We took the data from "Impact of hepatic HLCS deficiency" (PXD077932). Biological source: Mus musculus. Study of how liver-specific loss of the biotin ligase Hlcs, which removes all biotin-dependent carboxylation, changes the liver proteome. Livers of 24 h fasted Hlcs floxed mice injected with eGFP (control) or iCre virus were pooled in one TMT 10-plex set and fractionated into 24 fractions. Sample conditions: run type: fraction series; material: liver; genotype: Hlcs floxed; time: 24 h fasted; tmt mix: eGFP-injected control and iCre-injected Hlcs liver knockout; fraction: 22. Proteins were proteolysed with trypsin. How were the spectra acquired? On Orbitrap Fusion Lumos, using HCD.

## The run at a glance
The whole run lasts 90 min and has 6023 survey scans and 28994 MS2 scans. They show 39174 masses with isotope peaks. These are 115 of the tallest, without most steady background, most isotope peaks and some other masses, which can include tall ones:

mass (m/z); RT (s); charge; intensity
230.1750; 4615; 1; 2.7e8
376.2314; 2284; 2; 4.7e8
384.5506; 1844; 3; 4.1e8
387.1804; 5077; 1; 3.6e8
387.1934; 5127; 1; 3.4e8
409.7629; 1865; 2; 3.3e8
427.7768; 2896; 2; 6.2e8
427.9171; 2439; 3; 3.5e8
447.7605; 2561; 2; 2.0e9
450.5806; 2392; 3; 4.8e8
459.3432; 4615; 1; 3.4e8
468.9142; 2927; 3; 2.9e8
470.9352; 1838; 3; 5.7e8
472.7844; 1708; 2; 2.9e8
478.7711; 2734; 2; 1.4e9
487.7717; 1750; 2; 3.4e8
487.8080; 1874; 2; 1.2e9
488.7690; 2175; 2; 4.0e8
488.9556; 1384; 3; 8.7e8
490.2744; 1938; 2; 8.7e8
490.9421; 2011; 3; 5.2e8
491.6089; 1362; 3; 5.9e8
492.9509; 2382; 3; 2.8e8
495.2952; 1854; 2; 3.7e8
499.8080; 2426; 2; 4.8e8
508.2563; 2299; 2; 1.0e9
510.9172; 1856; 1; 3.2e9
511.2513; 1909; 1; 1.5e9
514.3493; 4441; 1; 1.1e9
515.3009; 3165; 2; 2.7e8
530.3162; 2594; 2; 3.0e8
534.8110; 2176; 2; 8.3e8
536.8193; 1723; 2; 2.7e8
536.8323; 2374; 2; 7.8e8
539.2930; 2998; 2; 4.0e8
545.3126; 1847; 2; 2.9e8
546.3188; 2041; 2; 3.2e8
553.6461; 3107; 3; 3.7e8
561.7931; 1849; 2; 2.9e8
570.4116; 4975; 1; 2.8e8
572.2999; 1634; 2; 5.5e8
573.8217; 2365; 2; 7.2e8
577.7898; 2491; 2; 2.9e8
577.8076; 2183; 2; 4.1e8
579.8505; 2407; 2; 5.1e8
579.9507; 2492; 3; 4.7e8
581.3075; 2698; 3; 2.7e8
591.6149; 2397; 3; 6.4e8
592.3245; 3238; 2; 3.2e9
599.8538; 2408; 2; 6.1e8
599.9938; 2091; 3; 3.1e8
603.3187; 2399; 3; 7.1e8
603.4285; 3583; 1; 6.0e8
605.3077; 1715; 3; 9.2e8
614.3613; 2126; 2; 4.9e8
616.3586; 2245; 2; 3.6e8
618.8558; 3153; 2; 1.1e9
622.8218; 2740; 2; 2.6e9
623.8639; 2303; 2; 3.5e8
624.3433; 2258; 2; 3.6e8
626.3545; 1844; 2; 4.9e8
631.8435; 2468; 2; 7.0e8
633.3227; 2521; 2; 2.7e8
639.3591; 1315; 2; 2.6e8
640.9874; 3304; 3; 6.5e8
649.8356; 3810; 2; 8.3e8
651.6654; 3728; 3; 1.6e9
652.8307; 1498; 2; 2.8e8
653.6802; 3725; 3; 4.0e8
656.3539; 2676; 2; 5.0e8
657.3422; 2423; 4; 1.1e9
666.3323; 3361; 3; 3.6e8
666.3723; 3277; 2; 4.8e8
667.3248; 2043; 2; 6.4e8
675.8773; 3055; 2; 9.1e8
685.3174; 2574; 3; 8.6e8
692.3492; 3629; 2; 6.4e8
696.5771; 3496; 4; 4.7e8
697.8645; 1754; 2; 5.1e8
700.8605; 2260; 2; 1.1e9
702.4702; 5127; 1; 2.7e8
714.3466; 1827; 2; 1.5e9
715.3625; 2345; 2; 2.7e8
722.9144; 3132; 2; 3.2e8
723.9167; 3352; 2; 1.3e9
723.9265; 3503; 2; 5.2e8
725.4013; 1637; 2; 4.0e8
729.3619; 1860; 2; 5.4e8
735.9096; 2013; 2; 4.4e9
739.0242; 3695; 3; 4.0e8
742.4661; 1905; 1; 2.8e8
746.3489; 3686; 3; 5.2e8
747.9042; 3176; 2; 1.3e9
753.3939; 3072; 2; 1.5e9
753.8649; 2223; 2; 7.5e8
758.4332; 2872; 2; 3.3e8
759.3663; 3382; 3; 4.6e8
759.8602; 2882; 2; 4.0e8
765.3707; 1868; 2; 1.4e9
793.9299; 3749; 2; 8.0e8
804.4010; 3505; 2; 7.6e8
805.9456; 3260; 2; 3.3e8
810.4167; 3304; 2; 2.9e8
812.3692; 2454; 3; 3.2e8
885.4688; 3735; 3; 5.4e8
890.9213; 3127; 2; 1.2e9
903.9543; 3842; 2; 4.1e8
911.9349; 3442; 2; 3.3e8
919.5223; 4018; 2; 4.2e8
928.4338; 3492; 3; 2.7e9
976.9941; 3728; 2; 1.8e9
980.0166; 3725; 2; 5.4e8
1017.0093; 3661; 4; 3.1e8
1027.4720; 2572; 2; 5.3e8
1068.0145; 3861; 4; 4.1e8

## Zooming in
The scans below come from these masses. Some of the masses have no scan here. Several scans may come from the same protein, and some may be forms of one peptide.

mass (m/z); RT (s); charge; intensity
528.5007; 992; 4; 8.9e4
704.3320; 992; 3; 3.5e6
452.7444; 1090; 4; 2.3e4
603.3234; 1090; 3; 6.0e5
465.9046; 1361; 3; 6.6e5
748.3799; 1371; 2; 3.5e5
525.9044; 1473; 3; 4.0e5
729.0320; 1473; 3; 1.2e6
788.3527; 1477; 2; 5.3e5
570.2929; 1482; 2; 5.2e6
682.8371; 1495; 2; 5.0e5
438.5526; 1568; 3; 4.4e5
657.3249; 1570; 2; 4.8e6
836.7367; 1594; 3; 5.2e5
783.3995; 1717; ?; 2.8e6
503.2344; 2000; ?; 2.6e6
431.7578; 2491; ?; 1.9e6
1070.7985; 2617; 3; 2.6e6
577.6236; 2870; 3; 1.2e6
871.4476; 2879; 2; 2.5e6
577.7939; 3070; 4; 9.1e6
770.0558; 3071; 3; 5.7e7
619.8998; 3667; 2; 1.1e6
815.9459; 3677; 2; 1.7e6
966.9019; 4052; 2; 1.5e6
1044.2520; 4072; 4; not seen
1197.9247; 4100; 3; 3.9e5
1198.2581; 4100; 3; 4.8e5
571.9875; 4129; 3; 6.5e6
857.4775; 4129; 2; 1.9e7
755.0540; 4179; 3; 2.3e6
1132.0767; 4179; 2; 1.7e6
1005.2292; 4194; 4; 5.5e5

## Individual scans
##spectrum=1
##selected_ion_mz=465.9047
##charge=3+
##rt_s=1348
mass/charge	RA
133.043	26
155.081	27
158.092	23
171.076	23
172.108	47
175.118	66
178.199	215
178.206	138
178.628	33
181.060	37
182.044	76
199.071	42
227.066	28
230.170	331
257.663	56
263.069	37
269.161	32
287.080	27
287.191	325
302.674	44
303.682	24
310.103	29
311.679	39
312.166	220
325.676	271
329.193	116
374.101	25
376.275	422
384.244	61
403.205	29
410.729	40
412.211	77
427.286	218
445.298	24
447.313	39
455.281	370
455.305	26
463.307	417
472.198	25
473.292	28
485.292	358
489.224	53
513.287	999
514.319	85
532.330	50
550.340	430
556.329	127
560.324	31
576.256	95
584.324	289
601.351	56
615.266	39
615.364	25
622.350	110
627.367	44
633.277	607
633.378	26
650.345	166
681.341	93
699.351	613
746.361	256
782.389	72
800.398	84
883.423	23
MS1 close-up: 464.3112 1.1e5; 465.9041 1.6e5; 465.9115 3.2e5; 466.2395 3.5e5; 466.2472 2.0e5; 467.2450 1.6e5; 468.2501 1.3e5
Fragment ions: 175.118 y1; 329.193 y3; 489.224 y4; 576.256 y5; 633.277 y6; 746.361 y7; 883.423 y8; 287.191 b1; 384.244 b2; 513.287 b3; 650.345 b4; 325.676 b4^2+; 410.729 b6^2+; 158.092 y1-NH3; 312.166 y3-NH3; 472.198 y4-NH3; 615.266 y6-H2O; 485.292 a3; 622.350 a4; 155.081 internal-PG; 133.043 C(cam) immonium; 230.170 intact tag
Sequence: [TMT6plex]-GPEHLGSC[Carbamidomethyl]PGR
Probability correct: 99%
Other candidates: nothing close
Protein: Transferrin receptor protein 2 (Tfr2, Q9JKX3)

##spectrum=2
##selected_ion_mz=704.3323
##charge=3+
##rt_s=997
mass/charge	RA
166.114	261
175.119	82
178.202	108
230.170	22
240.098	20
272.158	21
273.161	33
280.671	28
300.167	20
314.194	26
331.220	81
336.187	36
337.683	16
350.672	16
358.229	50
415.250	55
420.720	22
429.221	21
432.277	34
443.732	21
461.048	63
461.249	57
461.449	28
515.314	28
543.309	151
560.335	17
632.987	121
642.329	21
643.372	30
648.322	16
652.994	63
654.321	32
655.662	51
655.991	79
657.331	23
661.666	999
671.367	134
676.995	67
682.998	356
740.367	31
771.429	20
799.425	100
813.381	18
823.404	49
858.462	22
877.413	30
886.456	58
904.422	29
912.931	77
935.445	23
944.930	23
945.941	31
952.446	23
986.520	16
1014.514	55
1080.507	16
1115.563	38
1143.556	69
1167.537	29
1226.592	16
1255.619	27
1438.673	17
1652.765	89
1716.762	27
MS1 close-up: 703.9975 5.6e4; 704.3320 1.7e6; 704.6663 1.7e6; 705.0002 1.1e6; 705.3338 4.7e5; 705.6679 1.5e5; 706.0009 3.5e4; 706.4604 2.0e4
Fragment ions: 175.119 y1; 331.220 y2; 166.114 y2^2+; 273.161 y4^2+; 337.683 y5^2+; 358.229 b2; 415.250 b3; 543.309 b4; 671.367 b5; 799.425 b6; 886.456 b7; 1014.514 b8; 1143.556 b9; 314.194 y2-NH3; 429.221 y3-NH3; 657.331 y5-NH3; 1226.592 b10-CH4SO; 1716.762 b14-CH4SO; 515.314 a4; 643.372 a5; 771.429 a6; 858.462 a7; 986.520 a8; 1115.563 a9; 682.998 parent-CH4SO^3+; 230.170 intact tag
Sequence: [TMT6plex]-GAGQQQSQEM[Oxidation]M[Oxidation]EVDRR
Probability correct: 99%
Other candidates: nothing close
Protein: Protein phosphatase 1 regulatory subunit 7 (Ppp1r7, Q3UM45)

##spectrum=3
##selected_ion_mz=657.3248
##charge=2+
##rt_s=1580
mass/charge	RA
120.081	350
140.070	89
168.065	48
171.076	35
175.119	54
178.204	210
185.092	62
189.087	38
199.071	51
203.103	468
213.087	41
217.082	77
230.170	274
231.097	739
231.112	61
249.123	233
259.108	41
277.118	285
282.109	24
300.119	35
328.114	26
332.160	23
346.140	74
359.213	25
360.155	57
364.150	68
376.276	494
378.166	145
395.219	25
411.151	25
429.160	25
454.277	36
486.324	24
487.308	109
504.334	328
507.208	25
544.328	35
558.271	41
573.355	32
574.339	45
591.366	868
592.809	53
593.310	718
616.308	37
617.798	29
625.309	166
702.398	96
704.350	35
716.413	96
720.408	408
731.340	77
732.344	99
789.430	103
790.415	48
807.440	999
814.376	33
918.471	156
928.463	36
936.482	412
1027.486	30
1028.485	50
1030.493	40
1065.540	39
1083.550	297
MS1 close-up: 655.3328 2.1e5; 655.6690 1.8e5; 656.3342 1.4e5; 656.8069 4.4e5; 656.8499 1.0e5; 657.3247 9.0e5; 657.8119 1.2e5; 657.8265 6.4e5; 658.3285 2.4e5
Fragment ions: 376.276 y1; 504.334 y2; 591.366 y3; 720.408 y4; 807.440 y5; 936.482 y6; 1083.550 y7; 231.097 b2; 378.166 b3; 507.208 b4; 486.324 y2-H2O; 487.308 y2-NH3; 573.355 y3-H2O; 574.339 y3-NH3; 702.398 y4-H2O; 789.430 y5-H2O; 790.415 y5-NH3; 395.219 y5-H2O^2+; 918.471 y6-H2O; 1065.540 y7-H2O; 213.087 b2-H2O; 360.155 b3-H2O; 203.103 a2; 189.087 internal-ES-CO; 199.071 internal-ES-H2O; 217.082 internal-ES; 249.123 internal-EF-CO; 259.108 internal-EF-H2O; 277.118 internal-EF; 346.140 internal-FES-H2O; 364.150 internal-FES; 120.081 F immonium; 230.170 intact tag
Sequence: TEFESESQK[TMT6plex]
Probability correct: 99%
Other candidates: nothing close
Protein: Melanoma inhibitory activity protein 2 (Mia2, Q91ZV0)

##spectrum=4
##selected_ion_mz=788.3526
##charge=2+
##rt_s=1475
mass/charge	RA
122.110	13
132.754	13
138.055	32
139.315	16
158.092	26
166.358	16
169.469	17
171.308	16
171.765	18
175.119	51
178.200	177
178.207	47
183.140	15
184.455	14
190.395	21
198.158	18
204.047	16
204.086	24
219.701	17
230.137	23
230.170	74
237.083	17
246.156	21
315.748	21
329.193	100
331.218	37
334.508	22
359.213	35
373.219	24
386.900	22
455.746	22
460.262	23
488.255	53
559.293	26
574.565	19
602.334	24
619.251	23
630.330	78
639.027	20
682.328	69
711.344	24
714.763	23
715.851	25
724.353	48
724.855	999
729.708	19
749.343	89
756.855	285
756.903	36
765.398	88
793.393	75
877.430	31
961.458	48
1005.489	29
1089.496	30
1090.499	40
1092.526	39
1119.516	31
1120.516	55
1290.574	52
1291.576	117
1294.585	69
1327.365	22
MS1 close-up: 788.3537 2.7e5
Fragment ions: 175.119 y1; 246.156 y2; 359.213 b1; 488.255 b2; 559.293 b3; 630.330 b4; 793.393 b5; 158.092 y1-NH3; 329.193 y3-CH4SO; 619.251 y5-NH3; 1119.516 b8-CH4SO; 331.218 a1; 460.262 a2; 602.334 a4; 765.398 a5; 230.170 intact tag
Sequence: [TMT6plex]-EEAAYM[Oxidation]QDM[Oxidation]AR
Probability correct: 90%
Other candidates: nothing close
Protein: Uncharacterized aarF domain-containing protein kinase 5 (Adck5, Q80V03)

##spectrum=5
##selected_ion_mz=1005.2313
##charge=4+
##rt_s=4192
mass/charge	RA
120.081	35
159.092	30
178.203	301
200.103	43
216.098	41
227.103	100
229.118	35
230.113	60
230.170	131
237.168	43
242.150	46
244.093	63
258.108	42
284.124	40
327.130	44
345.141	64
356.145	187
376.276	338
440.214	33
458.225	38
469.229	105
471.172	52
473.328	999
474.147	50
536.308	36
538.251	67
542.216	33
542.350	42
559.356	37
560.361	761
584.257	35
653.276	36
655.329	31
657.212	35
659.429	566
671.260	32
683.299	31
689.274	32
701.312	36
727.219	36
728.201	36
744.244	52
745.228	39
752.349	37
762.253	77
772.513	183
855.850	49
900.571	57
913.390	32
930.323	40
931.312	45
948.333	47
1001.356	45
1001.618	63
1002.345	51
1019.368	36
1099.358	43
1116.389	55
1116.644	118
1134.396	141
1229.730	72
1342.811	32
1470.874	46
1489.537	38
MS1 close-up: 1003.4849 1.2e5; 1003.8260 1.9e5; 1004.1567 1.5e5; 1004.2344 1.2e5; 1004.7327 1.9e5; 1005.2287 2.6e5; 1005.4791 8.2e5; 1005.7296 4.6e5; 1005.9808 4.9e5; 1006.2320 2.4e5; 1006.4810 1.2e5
Fragment ions: 376.276 y1; 473.328 y2; 237.168 y2^2+; 560.361 y3; 659.429 y4; 772.513 y5; 900.571 y6; 1001.618 y7; 1116.644 y8; 1229.730 y9; 1342.811 y10; 1470.874 y12; 244.093 b2; 474.147 b4; 762.253 b7; 948.333 b8; 1019.368 b9; 1134.396 b10; 1489.537 b13; 542.350 y3-H2O; 657.212 b6-H2O; 744.244 b7-H2O; 745.228 b7-NH3; 930.323 b8-H2O; 931.312 b8-NH3; 1001.356 b9-H2O; 1002.345 b9-NH3; 1116.389 b10-H2O; 216.098 a2; 200.103 internal-AQ; 227.103 internal-PE; 229.118 internal-LD; 230.113 internal-QT; 242.150 internal-QL; 258.108 internal-AEG; 284.124 internal-ADP; 327.130 internal-QTD-H2O; 345.141 internal-QTD; 356.145 internal-PEE; 458.225 internal-LDTQ; 469.229 internal-PEEL; 471.172 internal-DPEE; 655.329 internal-PEELSV; 159.092 W immonium; 230.170 intact tag
Sequence: NEDDSNSWADPEELSVAQTDGSAEGALLDTQLVSPK[TMT6plex]
Probability correct: 99%
Other candidates: nothing close
Protein: Melanoma inhibitory activity protein 2 (Mia2, Q91ZV0)

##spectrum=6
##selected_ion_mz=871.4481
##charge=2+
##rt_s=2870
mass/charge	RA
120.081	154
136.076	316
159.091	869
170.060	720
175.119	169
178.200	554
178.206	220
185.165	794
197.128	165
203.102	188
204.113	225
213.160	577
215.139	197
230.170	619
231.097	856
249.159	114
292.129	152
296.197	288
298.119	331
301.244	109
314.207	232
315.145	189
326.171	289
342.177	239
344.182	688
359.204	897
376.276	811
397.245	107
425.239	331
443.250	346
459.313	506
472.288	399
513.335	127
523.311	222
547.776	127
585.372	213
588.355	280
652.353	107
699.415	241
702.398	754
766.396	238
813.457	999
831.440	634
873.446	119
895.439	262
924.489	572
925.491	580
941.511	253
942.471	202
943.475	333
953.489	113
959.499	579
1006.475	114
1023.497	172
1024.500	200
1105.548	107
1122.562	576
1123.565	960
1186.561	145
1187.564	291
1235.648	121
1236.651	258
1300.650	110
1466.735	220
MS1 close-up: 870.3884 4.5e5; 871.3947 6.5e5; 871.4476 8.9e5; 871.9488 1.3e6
Fragment ions: 376.276 y1; 523.311 y2; 652.353 y3; 766.396 y4; 895.439 y5; 1023.497 y6; 1186.561 y7; 213.160 b2; 314.207 b3; 443.250 b4; 459.313 y2-CH4SO; 588.355 y3-CH4SO; 702.398 y4-CH4SO; 831.440 y5-CH4SO; 959.499 y6-CH4SO; 1006.475 y6-NH3; 1122.562 y7-CH4SO; 1235.648 y8-CH4SO; 296.197 b3-H2O; 425.239 b4-H2O; 185.165 a2; 326.171 internal-ITE-H2O; 344.182 internal-ITE; 136.076 Y immonium; 230.170 intact tag; 1024.500 y6 isotope
Sequence: VITELYQENEM[Oxidation]K[TMT6plex]
Probability correct: 99%
Other candidates: nothing close
Protein: Melanoma inhibitory activity protein 2 (Mia2, Q91ZV0)

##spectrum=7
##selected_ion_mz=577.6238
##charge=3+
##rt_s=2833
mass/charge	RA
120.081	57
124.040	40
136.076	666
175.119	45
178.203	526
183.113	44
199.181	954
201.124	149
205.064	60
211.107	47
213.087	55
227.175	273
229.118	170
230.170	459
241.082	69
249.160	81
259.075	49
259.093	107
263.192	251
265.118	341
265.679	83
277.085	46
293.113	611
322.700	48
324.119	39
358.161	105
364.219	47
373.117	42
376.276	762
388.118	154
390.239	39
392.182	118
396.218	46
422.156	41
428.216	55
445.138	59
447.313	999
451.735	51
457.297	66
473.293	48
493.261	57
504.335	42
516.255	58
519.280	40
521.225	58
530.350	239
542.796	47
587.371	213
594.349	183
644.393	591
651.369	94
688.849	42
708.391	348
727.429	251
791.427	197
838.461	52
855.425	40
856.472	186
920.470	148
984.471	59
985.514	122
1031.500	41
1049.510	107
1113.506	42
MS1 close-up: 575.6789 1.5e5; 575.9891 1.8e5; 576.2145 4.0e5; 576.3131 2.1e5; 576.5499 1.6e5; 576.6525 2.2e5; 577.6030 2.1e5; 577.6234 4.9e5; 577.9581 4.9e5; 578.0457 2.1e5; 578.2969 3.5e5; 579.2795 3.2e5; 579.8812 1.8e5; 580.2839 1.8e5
Fragment ions: no assignments
Sequence: not identified

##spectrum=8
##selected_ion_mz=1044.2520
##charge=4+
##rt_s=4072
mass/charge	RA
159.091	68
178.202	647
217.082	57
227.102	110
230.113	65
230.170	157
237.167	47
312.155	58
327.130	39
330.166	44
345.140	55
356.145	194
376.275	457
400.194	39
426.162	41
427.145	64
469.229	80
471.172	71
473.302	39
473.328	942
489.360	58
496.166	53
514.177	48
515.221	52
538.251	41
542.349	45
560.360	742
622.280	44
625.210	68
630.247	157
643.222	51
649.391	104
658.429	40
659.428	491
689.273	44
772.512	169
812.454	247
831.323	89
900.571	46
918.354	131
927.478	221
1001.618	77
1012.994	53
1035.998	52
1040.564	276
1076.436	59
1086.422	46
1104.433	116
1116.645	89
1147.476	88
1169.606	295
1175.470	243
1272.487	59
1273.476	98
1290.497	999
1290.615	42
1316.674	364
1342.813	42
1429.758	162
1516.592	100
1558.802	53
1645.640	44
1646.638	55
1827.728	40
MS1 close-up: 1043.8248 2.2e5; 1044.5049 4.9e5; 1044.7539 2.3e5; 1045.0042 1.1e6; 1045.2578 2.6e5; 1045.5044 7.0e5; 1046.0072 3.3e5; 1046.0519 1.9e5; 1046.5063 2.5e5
Relative to scan 5, this peptide measures about 156.08 Da heavier. Shared peaks include scan 5's y2^2+, y3, y4, y5, y6, y7, y8 and y10. Shifted by that mass: that scan's b7 to 918.354 (b8 here), b8 to 1104.433 (b9 here), b9 to 1175.470 (b10 here), b10 to 1290.497 (b11 here), b13 to 1645.640 (b14 here).
Fragment ions: 376.275 y1; 473.328 y2; 237.167 y2^2+; 560.360 y3; 659.428 y4; 772.512 y5; 900.571 y6; 1001.618 y7; 1116.645 y8; 1342.813 y10; 400.194 b3; 515.221 b4; 630.247 b5; 831.323 b7; 918.354 b8; 1104.433 b9; 1175.470 b10; 1290.497 b11; 1516.592 b13; 1645.640 b14; 542.349 y3-H2O; 1086.422 b9-H2O; 1272.487 b11-H2O; 1273.476 b11-NH3; 1827.728 b16-H2O; 1076.436 a9; 1147.476 a10; 217.082 internal-TD; 227.102 internal-PE; 230.113 internal-QT; 312.155 internal-ELS-H2O; 327.130 internal-QTD-H2O; 330.166 internal-ELS; 345.140 internal-QTD; 356.145 internal-PEE; 469.229 internal-PEEL; 471.172 internal-DPEE; 159.091 W immonium; 230.170 intact tag; 1646.638 b14 isotope
Sequence: RNEDDSNSWADPEELSVAQTDGSAEGALLDTQLVSPK[TMT6plex]
Probability correct: 99%
Other candidates: nothing close
Protein: Melanoma inhibitory activity protein 2 (Mia2, Q91ZV0)

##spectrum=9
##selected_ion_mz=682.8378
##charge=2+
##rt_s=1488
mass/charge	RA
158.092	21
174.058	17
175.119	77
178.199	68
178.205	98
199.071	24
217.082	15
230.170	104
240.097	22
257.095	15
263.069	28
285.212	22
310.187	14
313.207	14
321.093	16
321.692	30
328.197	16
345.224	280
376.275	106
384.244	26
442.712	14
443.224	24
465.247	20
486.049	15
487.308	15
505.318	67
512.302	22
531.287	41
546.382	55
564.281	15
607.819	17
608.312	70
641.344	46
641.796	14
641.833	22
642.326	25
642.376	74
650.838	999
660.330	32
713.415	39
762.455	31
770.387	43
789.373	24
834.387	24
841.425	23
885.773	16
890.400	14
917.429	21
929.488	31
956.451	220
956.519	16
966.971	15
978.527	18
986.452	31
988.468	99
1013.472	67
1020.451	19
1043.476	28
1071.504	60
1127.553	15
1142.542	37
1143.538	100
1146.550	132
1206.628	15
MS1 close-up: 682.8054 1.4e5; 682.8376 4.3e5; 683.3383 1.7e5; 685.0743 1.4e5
Fragment ions: 175.119 y1; 345.224 y3; 531.287 y5; 660.330 y6; 789.373 y7; 917.429 y8; 988.468 y9; 834.387 b5; 1020.451 b7; 158.092 y1-NH3; 328.197 y3-NH3; 443.224 y4-NH3; 642.326 y6-H2O; 384.244 b2-CH4SO; 512.302 b3-CH4SO; 641.344 b4-CH4SO; 770.387 b5-CH4SO; 841.425 b6-CH4SO; 956.451 b7-CH4SO; 1013.472 b8-CH4SO; 650.838 parent-CH4SO^2+; 230.170 intact tag
Sequence: [TMT6plex]-M[Oxidation]AQEEADGIR
Probability correct: 99%
Other candidates: nothing close
Protein: Sorting nexin-33 (Snx33, Q4VAA7)

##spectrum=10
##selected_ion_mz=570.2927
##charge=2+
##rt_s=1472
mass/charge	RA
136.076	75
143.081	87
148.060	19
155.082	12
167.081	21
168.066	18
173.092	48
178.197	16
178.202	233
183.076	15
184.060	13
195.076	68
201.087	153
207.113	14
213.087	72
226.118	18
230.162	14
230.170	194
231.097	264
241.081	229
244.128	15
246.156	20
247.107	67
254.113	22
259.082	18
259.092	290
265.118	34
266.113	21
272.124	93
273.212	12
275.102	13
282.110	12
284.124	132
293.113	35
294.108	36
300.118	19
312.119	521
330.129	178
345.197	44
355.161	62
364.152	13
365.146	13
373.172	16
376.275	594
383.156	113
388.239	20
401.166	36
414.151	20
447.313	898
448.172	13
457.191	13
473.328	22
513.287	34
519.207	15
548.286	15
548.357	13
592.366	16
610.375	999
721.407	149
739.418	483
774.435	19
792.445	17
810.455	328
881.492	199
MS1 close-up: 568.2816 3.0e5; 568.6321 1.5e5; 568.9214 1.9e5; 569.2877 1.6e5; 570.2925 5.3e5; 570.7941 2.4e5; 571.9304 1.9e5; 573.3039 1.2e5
Fragment ions: 376.275 y1; 447.313 y2; 610.375 y3; 739.418 y4; 810.455 y5; 881.492 y6; 259.092 b2; 330.129 b3; 401.166 b4; 592.366 y3-H2O; 721.407 y4-H2O; 792.445 y5-H2O; 241.081 b2-H2O; 312.119 b3-H2O; 383.156 b4-H2O; 231.097 a2; 373.172 a4; 143.081 internal-AA; 173.092 internal-EA-CO; 183.076 internal-EA-H2O; 201.087 internal-EA; 254.113 internal-EAA-H2O; 265.118 internal-EY-CO; 272.124 internal-EAA; 275.102 internal-EY-H2O; 293.113 internal-EY; 364.152 internal-AEY; 136.076 Y immonium; 230.170 intact tag
Sequence: EEAAEYAK[TMT6plex]
Probability correct: 99%
Other candidates: nothing close
Protein: Small ribosomal subunit protein eS6 (Rps6, P62754)

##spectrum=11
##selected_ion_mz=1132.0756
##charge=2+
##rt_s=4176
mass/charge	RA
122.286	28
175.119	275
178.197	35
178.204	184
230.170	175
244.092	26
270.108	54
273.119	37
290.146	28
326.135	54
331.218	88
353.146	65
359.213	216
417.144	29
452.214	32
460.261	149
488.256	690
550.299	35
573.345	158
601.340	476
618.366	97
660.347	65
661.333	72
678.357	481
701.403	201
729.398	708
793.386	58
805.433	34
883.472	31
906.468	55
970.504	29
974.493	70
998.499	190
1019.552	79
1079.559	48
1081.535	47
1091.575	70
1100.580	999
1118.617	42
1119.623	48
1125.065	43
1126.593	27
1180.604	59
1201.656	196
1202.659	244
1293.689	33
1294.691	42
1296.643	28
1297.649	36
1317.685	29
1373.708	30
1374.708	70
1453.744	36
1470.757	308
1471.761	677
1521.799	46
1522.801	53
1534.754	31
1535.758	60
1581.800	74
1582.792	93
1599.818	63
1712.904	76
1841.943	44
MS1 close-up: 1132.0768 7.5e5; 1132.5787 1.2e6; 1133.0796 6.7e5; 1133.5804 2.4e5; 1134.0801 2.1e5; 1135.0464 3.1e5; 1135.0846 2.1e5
Fragment ions: 175.119 y1; 290.146 y2; 550.299 y4; 678.357 y5; 793.386 y6; 906.468 y7; 1019.552 y8; 1118.617 y9; 1534.754 y13; 359.213 b1; 488.256 b2; 601.340 b3; 729.398 b4; 883.472 b6; 998.499 b7; 273.119 y2-NH3; 660.347 y5-H2O; 661.333 y5-NH3; 1201.656 y10-CH4SO; 1373.708 y12-CH4SO; 1470.757 y13-CH4SO; 1081.535 b8-CH4SO; 1180.604 b9-CH4SO; 1293.689 b10-CH4SO; 1453.744 b11-NH3; 1521.799 b12-CH4SO; 331.218 a1; 460.261 a2; 573.345 a3; 701.403 a4; 970.504 a7; 244.092 internal-DQ; 270.108 internal-PGD; 417.144 internal-PGDM[Oxidation]; 230.170 intact tag; 1119.623 y9 isotope; 1202.659 y10-CH4SO isotope; 1294.691 b10-CH4SO isotope; 1522.801 b12-CH4SO isotope
Sequence: [TMT6plex]-EEIQPGDM[Oxidation]VIIDQFIDR
Probability correct: 99%
Other candidates: nothing close
Protein: S-methyl-5'-thioadenosine phosphorylase (Mtap, Q9CQ65)

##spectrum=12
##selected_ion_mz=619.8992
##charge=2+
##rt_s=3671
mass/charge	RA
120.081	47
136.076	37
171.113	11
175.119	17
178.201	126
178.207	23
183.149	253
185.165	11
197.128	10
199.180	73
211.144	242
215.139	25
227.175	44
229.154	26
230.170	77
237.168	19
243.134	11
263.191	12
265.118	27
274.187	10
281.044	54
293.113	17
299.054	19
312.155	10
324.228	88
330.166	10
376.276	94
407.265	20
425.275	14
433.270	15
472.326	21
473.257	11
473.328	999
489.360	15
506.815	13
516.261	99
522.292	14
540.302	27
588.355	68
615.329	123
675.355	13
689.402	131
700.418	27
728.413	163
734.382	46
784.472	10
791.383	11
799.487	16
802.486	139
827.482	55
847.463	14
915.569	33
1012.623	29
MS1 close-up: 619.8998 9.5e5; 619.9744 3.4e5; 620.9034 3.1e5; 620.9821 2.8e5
Fragment ions: 376.276 y1; 473.328 y2; 588.355 y3; 689.402 y4; 802.486 y5; 915.569 y6; 1012.623 y7; 506.815 y7^2+; 227.175 b2; 324.228 b3; 784.472 y5-H2O; 199.180 a2; 183.149 internal-IP-CO; 197.128 internal-LT-H2O; 211.144 internal-IP; 215.139 internal-LT; 312.155 internal-LTD-H2O; 330.166 internal-LTD; 425.275 internal-PLLT; 540.302 internal-PLLTD; 230.170 intact tag
Sequence: IIPLLTDPK[TMT6plex]
Probability correct: 99%
Other candidates: nothing close
Protein: Epoxide hydrolase 1 (Ephx1, Q9D379)

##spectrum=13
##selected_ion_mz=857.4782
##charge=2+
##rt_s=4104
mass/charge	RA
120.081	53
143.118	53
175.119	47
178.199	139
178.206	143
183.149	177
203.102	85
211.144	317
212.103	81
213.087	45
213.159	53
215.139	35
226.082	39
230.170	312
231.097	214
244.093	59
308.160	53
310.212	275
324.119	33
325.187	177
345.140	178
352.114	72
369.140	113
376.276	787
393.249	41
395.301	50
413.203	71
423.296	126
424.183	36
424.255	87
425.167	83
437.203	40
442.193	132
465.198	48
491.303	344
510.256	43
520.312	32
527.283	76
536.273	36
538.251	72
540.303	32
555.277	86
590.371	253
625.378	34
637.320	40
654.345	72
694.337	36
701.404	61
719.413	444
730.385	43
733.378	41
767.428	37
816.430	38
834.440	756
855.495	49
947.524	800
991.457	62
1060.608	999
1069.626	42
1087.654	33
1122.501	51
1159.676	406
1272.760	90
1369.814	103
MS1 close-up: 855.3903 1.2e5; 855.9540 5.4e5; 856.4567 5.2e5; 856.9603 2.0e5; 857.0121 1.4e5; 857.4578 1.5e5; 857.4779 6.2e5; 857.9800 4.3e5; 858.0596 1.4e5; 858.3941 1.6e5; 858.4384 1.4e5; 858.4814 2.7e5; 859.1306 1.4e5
Fragment ions: 376.276 y1; 491.303 y2; 590.371 y3; 719.413 y4; 834.440 y5; 947.524 y6; 1060.608 y7; 1159.676 y8; 1272.760 y9; 1369.814 y10; 231.097 b2; 345.140 b3; 442.193 b4; 555.277 b5; 654.345 b6; 767.428 b7; 701.404 y4-H2O; 816.430 y5-H2O; 213.087 b2-H2O; 424.183 b4-H2O; 425.167 b4-NH3; 538.251 b5-NH3; 637.320 b6-NH3; 203.102 a2; 527.283 a5; 183.149 internal-PL-CO; 211.144 internal-PL; 212.103 internal-NP; 213.159 internal-LV; 226.082 internal-EN-H2O; 244.093 internal-EN; 310.212 internal-PLV; 325.187 internal-NPL; 423.296 internal-PLVL; 424.255 internal-NPLV; 230.170 intact tag
Sequence: TENPLVLIDEVDK[TMT6plex]
Probability correct: 99%
Other candidates: nothing close
Protein: Lon protease homolog, mitochondrial (Lonp1, Q8CGK3)

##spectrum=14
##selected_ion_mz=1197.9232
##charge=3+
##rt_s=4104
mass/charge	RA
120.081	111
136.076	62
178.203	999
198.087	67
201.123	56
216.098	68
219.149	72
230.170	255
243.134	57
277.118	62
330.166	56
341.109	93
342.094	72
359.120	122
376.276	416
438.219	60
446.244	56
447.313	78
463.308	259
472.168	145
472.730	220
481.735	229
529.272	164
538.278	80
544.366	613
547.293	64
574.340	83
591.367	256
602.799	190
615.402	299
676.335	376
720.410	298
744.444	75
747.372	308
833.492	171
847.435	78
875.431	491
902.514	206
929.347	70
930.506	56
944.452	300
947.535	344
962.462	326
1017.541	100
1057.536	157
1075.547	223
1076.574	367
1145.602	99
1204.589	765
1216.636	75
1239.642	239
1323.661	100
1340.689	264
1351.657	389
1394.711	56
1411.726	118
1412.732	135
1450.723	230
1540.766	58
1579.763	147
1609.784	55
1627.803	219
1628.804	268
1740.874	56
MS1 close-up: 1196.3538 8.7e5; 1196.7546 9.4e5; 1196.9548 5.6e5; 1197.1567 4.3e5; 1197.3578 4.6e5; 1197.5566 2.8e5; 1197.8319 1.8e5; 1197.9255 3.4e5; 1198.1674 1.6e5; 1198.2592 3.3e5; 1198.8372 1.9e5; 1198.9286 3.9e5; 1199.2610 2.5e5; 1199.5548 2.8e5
Fragment ions: 376.276 y1; 463.308 y2; 591.367 y3; 720.410 y4; 833.492 y5; 947.535 y6; 1076.574 y7; 1239.642 y8; 1340.689 y9; 1411.726 y10; 1540.766 y11; 1627.803 y12; 1740.874 y13; 446.244 b2; 547.293 b3; 676.335 b4; 747.372 b5; 875.431 b6; 962.462 b7; 1075.547 b8; 1204.589 b9; 1351.657 b10; 1450.723 b11; 1579.763 b12; 574.340 y3-NH3; 930.506 y6-NH3; 1323.661 y9-NH3; 1394.711 y10-NH3; 1609.784 y12-H2O; 944.452 b7-H2O; 1057.536 b8-H2O; 847.435 a6; 198.087 internal-QS-H2O; 201.123 internal-SL; 216.098 internal-QS; 243.134 internal-LE; 277.118 internal-EF; 330.166 internal-SLE; 120.081 F immonium; 136.076 Y immonium; 230.170 intact tag; 1412.732 y10 isotope; 1628.804 y12 isotope
Sequence: [TMT6plex]-ESTEAQSLEFVEGSQISEATYENLEQSK[TMT6plex]
Probability correct: 99%
Other candidates: nothing close
Protein: Melanoma inhibitory activity protein 2 (Mia2, Q91ZV0)

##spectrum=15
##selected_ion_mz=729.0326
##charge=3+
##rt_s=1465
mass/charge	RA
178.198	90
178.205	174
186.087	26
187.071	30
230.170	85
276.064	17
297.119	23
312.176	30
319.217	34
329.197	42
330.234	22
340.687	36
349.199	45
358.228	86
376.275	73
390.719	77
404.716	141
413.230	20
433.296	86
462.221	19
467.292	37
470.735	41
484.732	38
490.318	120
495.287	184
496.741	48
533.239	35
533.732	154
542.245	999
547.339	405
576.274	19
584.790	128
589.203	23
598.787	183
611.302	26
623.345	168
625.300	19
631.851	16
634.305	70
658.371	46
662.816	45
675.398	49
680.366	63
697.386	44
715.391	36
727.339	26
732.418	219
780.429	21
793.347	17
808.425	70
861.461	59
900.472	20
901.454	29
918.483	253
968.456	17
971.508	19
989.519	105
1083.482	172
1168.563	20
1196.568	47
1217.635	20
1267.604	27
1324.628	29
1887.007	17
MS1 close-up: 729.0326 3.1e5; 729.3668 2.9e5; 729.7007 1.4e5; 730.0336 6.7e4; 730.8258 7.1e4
Fragment ions: 376.275 y1; 433.296 y2; 490.318 y3; 547.339 y4; 675.398 y5; 732.418 y6; 861.461 y7; 918.483 y8; 989.519 y9; 1217.635 y11; 358.228 b1; 495.287 b2; 623.345 b3; 312.176 b3^2+; 680.366 b4; 340.687 b4^2+; 808.425 b5; 404.716 b5^2+; 968.456 b6; 484.732 b6^2+; 1083.482 b7; 542.245 b7^2+; 1196.568 b8; 598.787 b8^2+; 1267.604 b9; 634.305 b9^2+; 1324.628 b10; 662.816 b10^2+; 727.339 b11^2+; 658.371 y5-NH3; 715.391 y6-NH3; 900.472 y8-H2O; 901.454 y8-NH3; 971.508 y9-H2O; 533.239 b7-H2O^2+; 533.732 b7-NH3^2+; 625.300 b9-H2O^2+; 330.234 a1; 467.292 a2; 780.429 a5; 186.087 internal-QG; 187.071 internal-GE; 276.064 internal-C[Carbamidomethyl]D; 230.170 intact tag
Sequence: [TMT6plex]-QHQGQC[Carbamidomethyl]DLAGEGQGGGK[TMT6plex]
Probability correct: 99%
Other candidates: nothing close
Protein: Elongation factor-like GTPase 1 (Efl1, Q8C0D5)

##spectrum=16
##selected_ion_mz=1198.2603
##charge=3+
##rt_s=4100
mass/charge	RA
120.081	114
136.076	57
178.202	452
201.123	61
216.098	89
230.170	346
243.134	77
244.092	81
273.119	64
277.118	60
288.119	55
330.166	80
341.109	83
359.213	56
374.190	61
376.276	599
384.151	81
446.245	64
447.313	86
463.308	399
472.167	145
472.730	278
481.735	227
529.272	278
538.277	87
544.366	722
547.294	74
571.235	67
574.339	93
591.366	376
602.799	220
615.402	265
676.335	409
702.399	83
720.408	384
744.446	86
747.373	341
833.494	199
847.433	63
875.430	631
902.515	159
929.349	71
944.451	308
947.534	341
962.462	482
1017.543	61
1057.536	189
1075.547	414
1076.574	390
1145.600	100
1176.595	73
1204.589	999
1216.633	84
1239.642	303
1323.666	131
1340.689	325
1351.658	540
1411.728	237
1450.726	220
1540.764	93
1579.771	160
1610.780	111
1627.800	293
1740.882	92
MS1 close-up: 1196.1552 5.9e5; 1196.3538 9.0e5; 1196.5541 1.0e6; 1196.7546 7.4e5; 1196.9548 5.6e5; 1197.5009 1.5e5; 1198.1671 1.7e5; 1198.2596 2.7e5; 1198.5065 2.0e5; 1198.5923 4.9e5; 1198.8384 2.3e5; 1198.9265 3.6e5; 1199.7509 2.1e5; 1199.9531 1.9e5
Fragment ions: 376.276 y1; 463.308 y2; 591.366 y3; 720.408 y4; 833.494 y5; 947.534 y6; 1076.574 y7; 1239.642 y8; 1340.689 y9; 1411.728 y10; 1540.764 y11; 1627.800 y12; 1740.882 y13; 359.213 b1; 446.245 b2; 547.294 b3; 676.335 b4; 747.373 b5; 875.430 b6; 962.462 b7; 1075.547 b8; 1204.589 b9; 1351.658 b10; 1450.726 b11; 1579.771 b12; 574.339 y3-NH3; 702.399 y4-H2O; 1323.666 y9-NH3; 1610.780 y12-NH3; 944.451 b7-H2O; 1057.536 b8-H2O; 847.433 a6; 1176.595 a9; 201.123 internal-SL; 216.098 internal-QS; 243.134 internal-LE; 244.092 internal-EN; 273.119 internal-GSQ; 277.118 internal-EF; 288.119 internal-SEA; 330.166 internal-SLE; 120.081 F immonium; 136.076 Y immonium; 230.170 intact tag
Sequence: [TMT6plex]-ESTEAQSLEFVEGSQISEATYENLEQSK[TMT6plex] picked at isotope +1
Probability correct: 99%
Other candidates: nothing close
Protein: Melanoma inhibitory activity protein 2 (Mia2, Q91ZV0)

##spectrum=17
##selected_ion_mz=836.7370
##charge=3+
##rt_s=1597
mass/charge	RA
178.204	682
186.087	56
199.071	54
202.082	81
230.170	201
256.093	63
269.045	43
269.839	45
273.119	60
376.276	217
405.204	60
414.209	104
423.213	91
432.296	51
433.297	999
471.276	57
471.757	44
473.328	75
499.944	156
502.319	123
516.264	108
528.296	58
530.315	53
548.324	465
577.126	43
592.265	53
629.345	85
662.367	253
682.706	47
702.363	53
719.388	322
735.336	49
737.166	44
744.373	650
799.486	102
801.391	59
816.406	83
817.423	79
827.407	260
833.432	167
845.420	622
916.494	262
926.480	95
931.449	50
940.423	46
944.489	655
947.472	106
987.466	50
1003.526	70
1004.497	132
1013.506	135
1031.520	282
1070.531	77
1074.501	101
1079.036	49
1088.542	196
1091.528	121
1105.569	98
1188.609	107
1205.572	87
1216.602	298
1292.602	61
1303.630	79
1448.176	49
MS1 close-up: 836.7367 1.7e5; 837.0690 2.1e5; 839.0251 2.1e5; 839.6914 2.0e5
Fragment ions: 376.276 y1; 433.297 y2; 548.324 y3; 662.367 y4; 719.388 y5; 833.432 y6; 947.472 y7; 1004.497 y8; 1091.528 y9; 1205.572 y10; 1292.602 y11; 471.276 b3; 528.296 b4; 629.345 b5; 744.373 b6; 845.420 b7; 944.489 b8; 1031.520 b9; 1088.542 b10; 1216.602 b11; 1303.630 b12; 530.315 y3-H2O; 702.363 y5-NH3; 816.406 y6-NH3; 987.466 y8-NH3; 1074.501 y9-NH3; 827.407 b7-H2O; 926.480 b8-H2O; 1013.506 b9-H2O; 1070.531 b10-H2O; 817.423 a7; 916.494 a8; 1003.526 a9; 1188.609 a11; 186.087 internal-GQ; 202.082 internal-SN; 273.119 internal-SGQ; 230.170 intact tag
Sequence: [TMT6plex]-GPSGTDTVSGQSNSGNNGNN[Deamidated]GK[TMT6plex]
Probability correct: 99%
Other candidates: nothing close
Protein: Trinucleotide repeat-containing gene 6B protein (Tnrc6b, Q8BKI2)

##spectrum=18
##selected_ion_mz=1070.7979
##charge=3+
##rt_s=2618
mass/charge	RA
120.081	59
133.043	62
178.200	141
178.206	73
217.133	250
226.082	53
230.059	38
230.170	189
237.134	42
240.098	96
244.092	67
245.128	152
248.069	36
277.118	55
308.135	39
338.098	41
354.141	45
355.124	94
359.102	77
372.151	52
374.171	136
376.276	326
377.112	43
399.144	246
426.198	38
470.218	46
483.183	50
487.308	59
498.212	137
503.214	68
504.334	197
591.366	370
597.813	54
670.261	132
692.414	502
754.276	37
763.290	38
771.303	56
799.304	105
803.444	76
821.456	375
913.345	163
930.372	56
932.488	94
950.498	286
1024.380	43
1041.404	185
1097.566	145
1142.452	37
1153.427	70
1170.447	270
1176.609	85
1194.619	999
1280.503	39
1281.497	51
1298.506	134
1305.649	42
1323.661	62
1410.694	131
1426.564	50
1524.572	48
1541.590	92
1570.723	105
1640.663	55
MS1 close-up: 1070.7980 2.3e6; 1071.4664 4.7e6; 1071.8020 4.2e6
Fragment ions: 376.276 y1; 504.334 y2; 591.366 y3; 692.414 y4; 821.456 y5; 950.498 y6; 1097.566 y7; 1194.619 y8; 597.813 y8^2+; 1323.661 y9; 1410.694 y10; 1570.723 y11; 399.144 b3; 498.212 b4; 670.261 b6; 799.304 b7; 913.345 b8; 1041.404 b9; 1170.447 b10; 1298.506 b11; 1426.564 b12; 1541.590 b13; 771.303 b13^2+; 1640.663 b14; 487.308 y2-NH3; 803.444 y5-H2O; 932.488 y6-H2O; 1176.609 y8-H2O; 1305.649 y9-H2O; 1024.380 b9-NH3; 1153.427 b10-NH3; 1280.503 b11-H2O; 1524.572 b13-NH3; 470.218 a4; 1142.452 a10; 217.133 internal-PF-CO; 226.082 internal-EN-H2O; 230.059 internal-C[Carbamidomethyl]S-H2O; 237.134 internal-HV; 244.092 internal-EN; 245.128 internal-PF; 248.069 internal-C[Carbamidomethyl]S; 277.118 internal-FE; 354.141 internal-ENQ-H2O; 359.102 internal-C[Carbamidomethyl]SE-H2O; 372.151 internal-ENQ; 374.171 internal-EPF; 377.112 internal-C[Carbamidomethyl]SE; 503.214 internal-EPFE; 120.081 F immonium; 133.043 C(cam) immonium; 230.170 intact tag; 1281.497 b11-H2O isotope
Sequence: TC[Carbamidomethyl]HVGDENQEQQDVC[Carbamidomethyl]SEPFEETSQK[TMT6plex]
Probability correct: 99%
Other candidates: nothing close
Protein: Elongation factor-like GTPase 1 (Efl1, Q8C0D5)

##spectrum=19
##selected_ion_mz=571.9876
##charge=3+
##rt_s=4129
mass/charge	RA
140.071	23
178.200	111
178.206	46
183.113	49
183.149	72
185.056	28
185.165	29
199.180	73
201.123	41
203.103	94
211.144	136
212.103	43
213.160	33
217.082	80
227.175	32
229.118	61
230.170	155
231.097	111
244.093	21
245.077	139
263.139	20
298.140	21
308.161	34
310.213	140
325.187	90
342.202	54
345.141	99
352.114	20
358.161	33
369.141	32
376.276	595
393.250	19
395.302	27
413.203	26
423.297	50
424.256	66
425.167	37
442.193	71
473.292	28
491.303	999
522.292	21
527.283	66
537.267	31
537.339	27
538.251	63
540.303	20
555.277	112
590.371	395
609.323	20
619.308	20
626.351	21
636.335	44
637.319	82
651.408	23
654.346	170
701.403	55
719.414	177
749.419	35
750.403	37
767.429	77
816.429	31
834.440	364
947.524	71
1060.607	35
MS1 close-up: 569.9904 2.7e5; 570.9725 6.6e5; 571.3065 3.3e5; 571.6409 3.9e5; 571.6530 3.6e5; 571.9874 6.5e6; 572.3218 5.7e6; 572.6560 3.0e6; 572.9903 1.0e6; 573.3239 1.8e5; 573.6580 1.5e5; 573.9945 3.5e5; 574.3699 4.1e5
The same neutral mass as scan 13, at another charge and at about the same time. Recurring here: that scan's b7, y1, y2, y3, y4, y5, y6 and y7.
Fragment ions: 376.276 y1; 491.303 y2; 590.371 y3; 719.414 y4; 834.440 y5; 947.524 y6; 1060.607 y7; 231.097 b2; 345.141 b3; 442.193 b4; 555.277 b5; 654.346 b6; 767.429 b7; 473.292 y2-H2O; 701.403 y4-H2O; 816.429 y5-H2O; 522.292 y7-NH3^2+; 425.167 b4-NH3; 537.267 b5-H2O; 538.251 b5-NH3; 636.335 b6-H2O; 637.319 b6-NH3; 749.419 b7-H2O; 750.403 b7-NH3; 203.103 a2; 527.283 a5; 626.351 a6; 183.149 internal-PL-CO; 185.165 internal-LV-CO; 199.180 internal-LI-CO; 201.123 internal-ID-CO; 211.144 internal-PL; 212.103 internal-NP; 213.160 internal-LV; 217.082 internal-DE-CO; 227.175 internal-LI; 229.118 internal-ID; 244.093 internal-EN; 245.077 internal-DE; 310.213 internal-PLV; 325.187 internal-NPL; 342.202 internal-LID; 358.161 internal-IDE; 423.297 internal-PLVL; 424.256 internal-NPLV; 651.408 internal-PLVLID; 230.170 intact tag
Sequence: TENPLVLIDEVDK[TMT6plex]
Probability correct: 99%
Other candidates: nothing close
Protein: Lon protease homolog, mitochondrial (Lonp1, Q8CGK3)

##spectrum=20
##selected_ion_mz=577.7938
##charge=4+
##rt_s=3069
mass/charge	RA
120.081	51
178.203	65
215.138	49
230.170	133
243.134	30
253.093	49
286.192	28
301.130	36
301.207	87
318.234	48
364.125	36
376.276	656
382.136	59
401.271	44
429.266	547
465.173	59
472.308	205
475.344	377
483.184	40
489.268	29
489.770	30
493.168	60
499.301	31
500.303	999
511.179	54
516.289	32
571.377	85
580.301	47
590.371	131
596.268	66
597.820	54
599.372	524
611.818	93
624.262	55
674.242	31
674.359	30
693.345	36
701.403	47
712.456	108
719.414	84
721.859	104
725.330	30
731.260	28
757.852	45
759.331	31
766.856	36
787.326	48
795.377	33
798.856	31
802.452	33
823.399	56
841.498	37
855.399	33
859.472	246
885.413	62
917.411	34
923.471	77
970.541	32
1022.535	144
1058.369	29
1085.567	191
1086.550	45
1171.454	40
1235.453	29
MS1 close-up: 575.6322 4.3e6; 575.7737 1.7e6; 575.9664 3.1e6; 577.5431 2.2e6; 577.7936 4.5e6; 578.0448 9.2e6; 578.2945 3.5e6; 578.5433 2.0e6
Fragment ions: 376.276 y1; 475.344 y2; 590.371 y3; 719.414 y4; 923.471 y6; 798.856 y11^2+; 855.399 y12^2+; 301.207 b1; 429.266 b2; 500.303 b3; 599.372 b4; 712.456 b5; 841.498 b6; 970.541 b7; 1085.567 b8; 611.818 b9^2+; 693.345 b10^2+; 721.859 b11^2+; 795.377 b12^2+; 917.411 b14^2+; 701.403 y4-H2O; 802.452 y5-CH4SO; 859.472 y6-CH4SO; 1022.535 y7-CH4SO; 725.330 y10-H2O^2+; 766.856 y11-CH4SO^2+; 823.399 y12-CH4SO^2+; 401.271 a2; 472.308 a3; 571.377 a4; 215.138 internal-LE-CO; 243.134 internal-LE; 253.093 internal-DH; 301.130 internal-HY; 364.125 internal-EDH-H2O; 382.136 internal-EDH; 511.179 internal-EEDH; 230.170 intact tag
Sequence: [TMT6plex]-AQAVLEEDHYGM[Oxidation]EDVK[TMT6plex]
Probability correct: 99%
Other candidates: nothing close
Protein: Lon protease homolog, mitochondrial (Lonp1, Q8CGK3)

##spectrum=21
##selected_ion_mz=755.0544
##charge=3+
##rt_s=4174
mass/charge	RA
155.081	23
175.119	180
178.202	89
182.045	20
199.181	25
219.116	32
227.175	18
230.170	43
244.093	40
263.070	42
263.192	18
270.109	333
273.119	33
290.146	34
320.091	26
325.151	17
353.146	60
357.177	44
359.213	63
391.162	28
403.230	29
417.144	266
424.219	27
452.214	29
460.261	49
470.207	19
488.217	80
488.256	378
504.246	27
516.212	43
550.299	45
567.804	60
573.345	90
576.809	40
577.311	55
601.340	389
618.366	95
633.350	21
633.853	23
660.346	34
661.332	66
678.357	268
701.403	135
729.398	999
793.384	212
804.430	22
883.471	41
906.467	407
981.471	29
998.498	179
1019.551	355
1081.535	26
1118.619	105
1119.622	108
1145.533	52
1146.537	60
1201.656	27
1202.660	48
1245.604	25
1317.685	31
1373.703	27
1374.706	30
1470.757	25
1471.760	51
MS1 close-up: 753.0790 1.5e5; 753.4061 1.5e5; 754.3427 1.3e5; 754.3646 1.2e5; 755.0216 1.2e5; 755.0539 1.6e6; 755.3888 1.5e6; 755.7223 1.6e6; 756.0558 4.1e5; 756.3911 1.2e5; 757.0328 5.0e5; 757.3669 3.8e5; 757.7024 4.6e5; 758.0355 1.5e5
The same neutral mass as scan 11, at another charge and at about the same time. The peaks in common include scan 11's y1, y2, y4, y5, y6, y7, y8 and y9.
Fragment ions: 175.119 y1; 290.146 y2; 403.230 y3; 550.299 y4; 678.357 y5; 793.384 y6; 906.467 y7; 1019.551 y8; 1118.619 y9; 359.213 b1; 488.256 b2; 601.340 b3; 729.398 b4; 883.471 b6; 998.498 b7; 1145.533 b8; 273.119 y2-NH3; 660.346 y5-H2O; 661.332 y5-NH3; 1201.656 y10-CH4SO; 1373.703 y12-CH4SO; 1470.757 y13-CH4SO; 981.471 b7-NH3; 1081.535 b8-CH4SO; 460.261 a2; 573.345 a3; 701.403 a4; 155.081 internal-PG; 199.181 internal-II-CO; 227.175 internal-II; 244.093 internal-DQ; 263.070 internal-DM[Oxidation]; 270.109 internal-PGD; 320.091 internal-GDM[Oxidation]; 357.177 internal-IDQ; 391.162 internal-DQF; 417.144 internal-PGDM[Oxidation]; 504.246 internal-IDQF; 516.212 internal-PGDM[Oxidation]V; 230.170 intact tag; 1119.622 y9 isotope; 1146.537 b8 isotope; 1374.706 y12-CH4SO isotope
Sequence: [TMT6plex]-EEIQPGDM[Oxidation]VIIDQFIDR
Probability correct: 99%
Other candidates: nothing close
Protein: S-methyl-5'-thioadenosine phosphorylase (Mtap, Q9CQ65)

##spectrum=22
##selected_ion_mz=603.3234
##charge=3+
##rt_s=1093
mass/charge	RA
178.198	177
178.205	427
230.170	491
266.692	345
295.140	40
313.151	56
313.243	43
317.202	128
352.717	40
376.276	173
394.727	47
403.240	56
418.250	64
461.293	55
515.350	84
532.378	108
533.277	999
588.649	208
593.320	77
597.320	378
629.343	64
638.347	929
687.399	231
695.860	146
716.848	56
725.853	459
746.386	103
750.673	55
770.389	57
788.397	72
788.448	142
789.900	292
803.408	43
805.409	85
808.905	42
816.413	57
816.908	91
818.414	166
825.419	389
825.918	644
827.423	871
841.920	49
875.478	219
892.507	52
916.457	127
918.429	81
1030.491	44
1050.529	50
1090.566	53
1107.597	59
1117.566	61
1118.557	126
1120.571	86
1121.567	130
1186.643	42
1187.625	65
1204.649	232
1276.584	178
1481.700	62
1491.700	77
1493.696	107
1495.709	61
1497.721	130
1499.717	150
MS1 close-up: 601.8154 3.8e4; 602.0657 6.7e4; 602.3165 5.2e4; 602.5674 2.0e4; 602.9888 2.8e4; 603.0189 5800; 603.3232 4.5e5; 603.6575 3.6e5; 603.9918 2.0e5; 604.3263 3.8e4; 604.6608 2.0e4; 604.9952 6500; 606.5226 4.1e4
Fragment ions: 376.276 y1; 532.378 y2; 266.692 y2^2+; 352.717 y4^2+; 403.240 y5^2+; 892.507 y6; 1107.597 y8; 1204.649 y9; 638.347 y10^2+; 695.860 y11^2+; 746.386 y12^2+; 317.202 b1; 418.250 b2; 533.277 b3; 788.397 b6; 916.457 b7; 1276.584 b11; 716.848 b12^2+; 515.350 y2-NH3; 687.399 y4-NH3; 788.448 y5-NH3; 394.727 y5-NH3^2+; 875.478 y6-NH3; 1090.566 y8-NH3; 1186.643 y9-H2O; 1187.625 y9-NH3; 629.343 y10-H2O^2+; 770.389 b6-H2O; 597.320 parent-H2O^3+; 295.140 internal-PSQ-H2O; 313.151 internal-PSQ; 230.170 intact tag
Sequence: [TMT6plex]-STDAPSQSTGDRK[TMT6plex]
Probability correct: 99%
Other candidates: nothing close
Protein: Trinucleotide repeat-containing gene 6B protein (Tnrc6b, Q8BKI2)

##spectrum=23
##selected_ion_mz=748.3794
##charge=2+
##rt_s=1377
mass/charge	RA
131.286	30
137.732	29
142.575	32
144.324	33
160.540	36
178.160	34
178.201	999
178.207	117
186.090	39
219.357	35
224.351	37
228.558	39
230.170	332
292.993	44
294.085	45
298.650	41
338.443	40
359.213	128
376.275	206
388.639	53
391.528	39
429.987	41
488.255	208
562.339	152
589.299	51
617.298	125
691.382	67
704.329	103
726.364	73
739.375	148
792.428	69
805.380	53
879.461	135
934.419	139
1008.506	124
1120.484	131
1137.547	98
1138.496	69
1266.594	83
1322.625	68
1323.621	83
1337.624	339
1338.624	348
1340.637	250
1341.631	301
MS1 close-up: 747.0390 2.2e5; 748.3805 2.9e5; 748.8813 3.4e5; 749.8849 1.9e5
Fragment ions: 376.275 y1; 562.339 y3; 691.382 y4; 792.428 y5; 879.461 y6; 1008.506 y7; 1137.547 y8; 359.213 b1; 488.255 b2; 617.298 b3; 704.329 b4; 805.380 b5; 934.419 b6; 1120.484 b8; 589.299 a3; 739.375 parent-H2O^2+; 230.170 intact tag
Sequence: [TMT6plex]-EEESTEGEK[TMT6plex]
Probability correct: 99%
Other candidates: nothing close
Protein: Chromodomain-helicase-DNA-binding protein 4 (Chd4, Q6PDQ2)

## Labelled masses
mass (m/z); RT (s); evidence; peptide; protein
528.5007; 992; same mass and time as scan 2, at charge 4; [TMT6plex]-GAGQQQSQEM[Oxidation]M[Oxidation]EVDRR; Ppp1r7
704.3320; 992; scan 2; [TMT6plex]-GAGQQQSQEM[Oxidation]M[Oxidation]EVDRR; Ppp1r7
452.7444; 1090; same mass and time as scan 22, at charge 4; [TMT6plex]-STDAPSQSTGDRK[TMT6plex]; Tnrc6b
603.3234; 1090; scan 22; [TMT6plex]-STDAPSQSTGDRK[TMT6plex]; Tnrc6b
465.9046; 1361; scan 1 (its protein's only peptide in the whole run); [TMT6plex]-GPEHLGSC[Carbamidomethyl]PGR; Tfr2 (rests on one peptide)
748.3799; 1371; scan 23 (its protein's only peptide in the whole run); [TMT6plex]-EEESTEGEK[TMT6plex]; Chd4 (rests on one peptide)
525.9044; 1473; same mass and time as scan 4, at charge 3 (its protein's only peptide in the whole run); [TMT6plex]-EEAAYM[Oxidation]QDM[Oxidation]AR; Adck5 (rests on one peptide)
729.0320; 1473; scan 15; [TMT6plex]-QHQGQC[Carbamidomethyl]DLAGEGQGGGK[TMT6plex]; Efl1
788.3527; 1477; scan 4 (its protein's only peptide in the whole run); [TMT6plex]-EEAAYM[Oxidation]QDM[Oxidation]AR; Adck5 (rests on one peptide)
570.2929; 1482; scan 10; EEAAEYAK[TMT6plex]; Rps6
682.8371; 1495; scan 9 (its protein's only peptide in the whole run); [TMT6plex]-M[Oxidation]AQEEADGIR; Snx33 (rests on one peptide)
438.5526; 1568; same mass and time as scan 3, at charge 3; TEFESESQK[TMT6plex]; Mia2
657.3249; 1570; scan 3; TEFESESQK[TMT6plex]; Mia2
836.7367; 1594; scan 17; [TMT6plex]-GPSGTDTVSGQSNSGNNGNN[Deamidated]GK[TMT6plex]; Tnrc6b
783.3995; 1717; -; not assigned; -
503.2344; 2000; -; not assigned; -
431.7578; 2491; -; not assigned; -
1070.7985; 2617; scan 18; TC[Carbamidomethyl]HVGDENQEQQDVC[Carbamidomethyl]SEPFEETSQK[TMT6plex]; Efl1
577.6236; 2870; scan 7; not assigned; -
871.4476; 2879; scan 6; VITELYQENEM[Oxidation]K[TMT6plex]; Mia2
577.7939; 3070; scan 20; [TMT6plex]-AQAVLEEDHYGM[Oxidation]EDVK[TMT6plex]; Lonp1
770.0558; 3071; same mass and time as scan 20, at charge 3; [TMT6plex]-AQAVLEEDHYGM[Oxidation]EDVK[TMT6plex]; Lonp1
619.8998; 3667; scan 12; IIPLLTDPK[TMT6plex]; Ephx1
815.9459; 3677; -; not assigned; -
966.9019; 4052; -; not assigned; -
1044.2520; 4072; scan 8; RNEDDSNSWADPEELSVAQTDGSAEGALLDTQLVSPK[TMT6plex]; Mia2
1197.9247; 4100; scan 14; [TMT6plex]-ESTEAQSLEFVEGSQISEATYENLEQSK[TMT6plex]; Mia2
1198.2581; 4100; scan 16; [TMT6plex]-ESTEAQSLEFVEGSQISEATYENLEQSK[TMT6plex] picked at isotope +1; Mia2
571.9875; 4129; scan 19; TENPLVLIDEVDK[TMT6plex]; Lonp1
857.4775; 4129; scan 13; TENPLVLIDEVDK[TMT6plex]; Lonp1
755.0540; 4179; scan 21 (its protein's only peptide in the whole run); [TMT6plex]-EEIQPGDM[Oxidation]VIIDQFIDR; Mtap (rests on one peptide)
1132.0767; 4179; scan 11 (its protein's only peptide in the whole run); [TMT6plex]-EEIQPGDM[Oxidation]VIIDQFIDR; Mtap (rests on one peptide)
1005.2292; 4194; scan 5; NEDDSNSWADPEELSVAQTDGSAEGALLDTQLVSPK[TMT6plex]; Mia2

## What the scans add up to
- Scans 3, 5, 6, 8, 14 and 16: 5 peptides of Melanoma inhibitory activity protein 2 (Mia2, Q91ZV0). These scans cover residues 541-577, 708-735, 964-972 and 979-990 of its 1396 residues.
- Scans 13, 19 and 20: 2 peptides of Lon protease homolog, mitochondrial (Lonp1, Q8CGK3). These scans cover residues 472-487 and 571-583 of its 949 residues.
- Scans 15 and 18: 2 peptides of Elongation factor-like GTPase 1 (Efl1, Q8C0D5). These scans cover residues 911-952 of its 1127 residues.
- Scans 17 and 22: 2 peptides of Trinucleotide repeat-containing gene 6B protein (Tnrc6b, Q8BKI2). These scans cover residues 443-455 and 467-488 of its 1810 residues.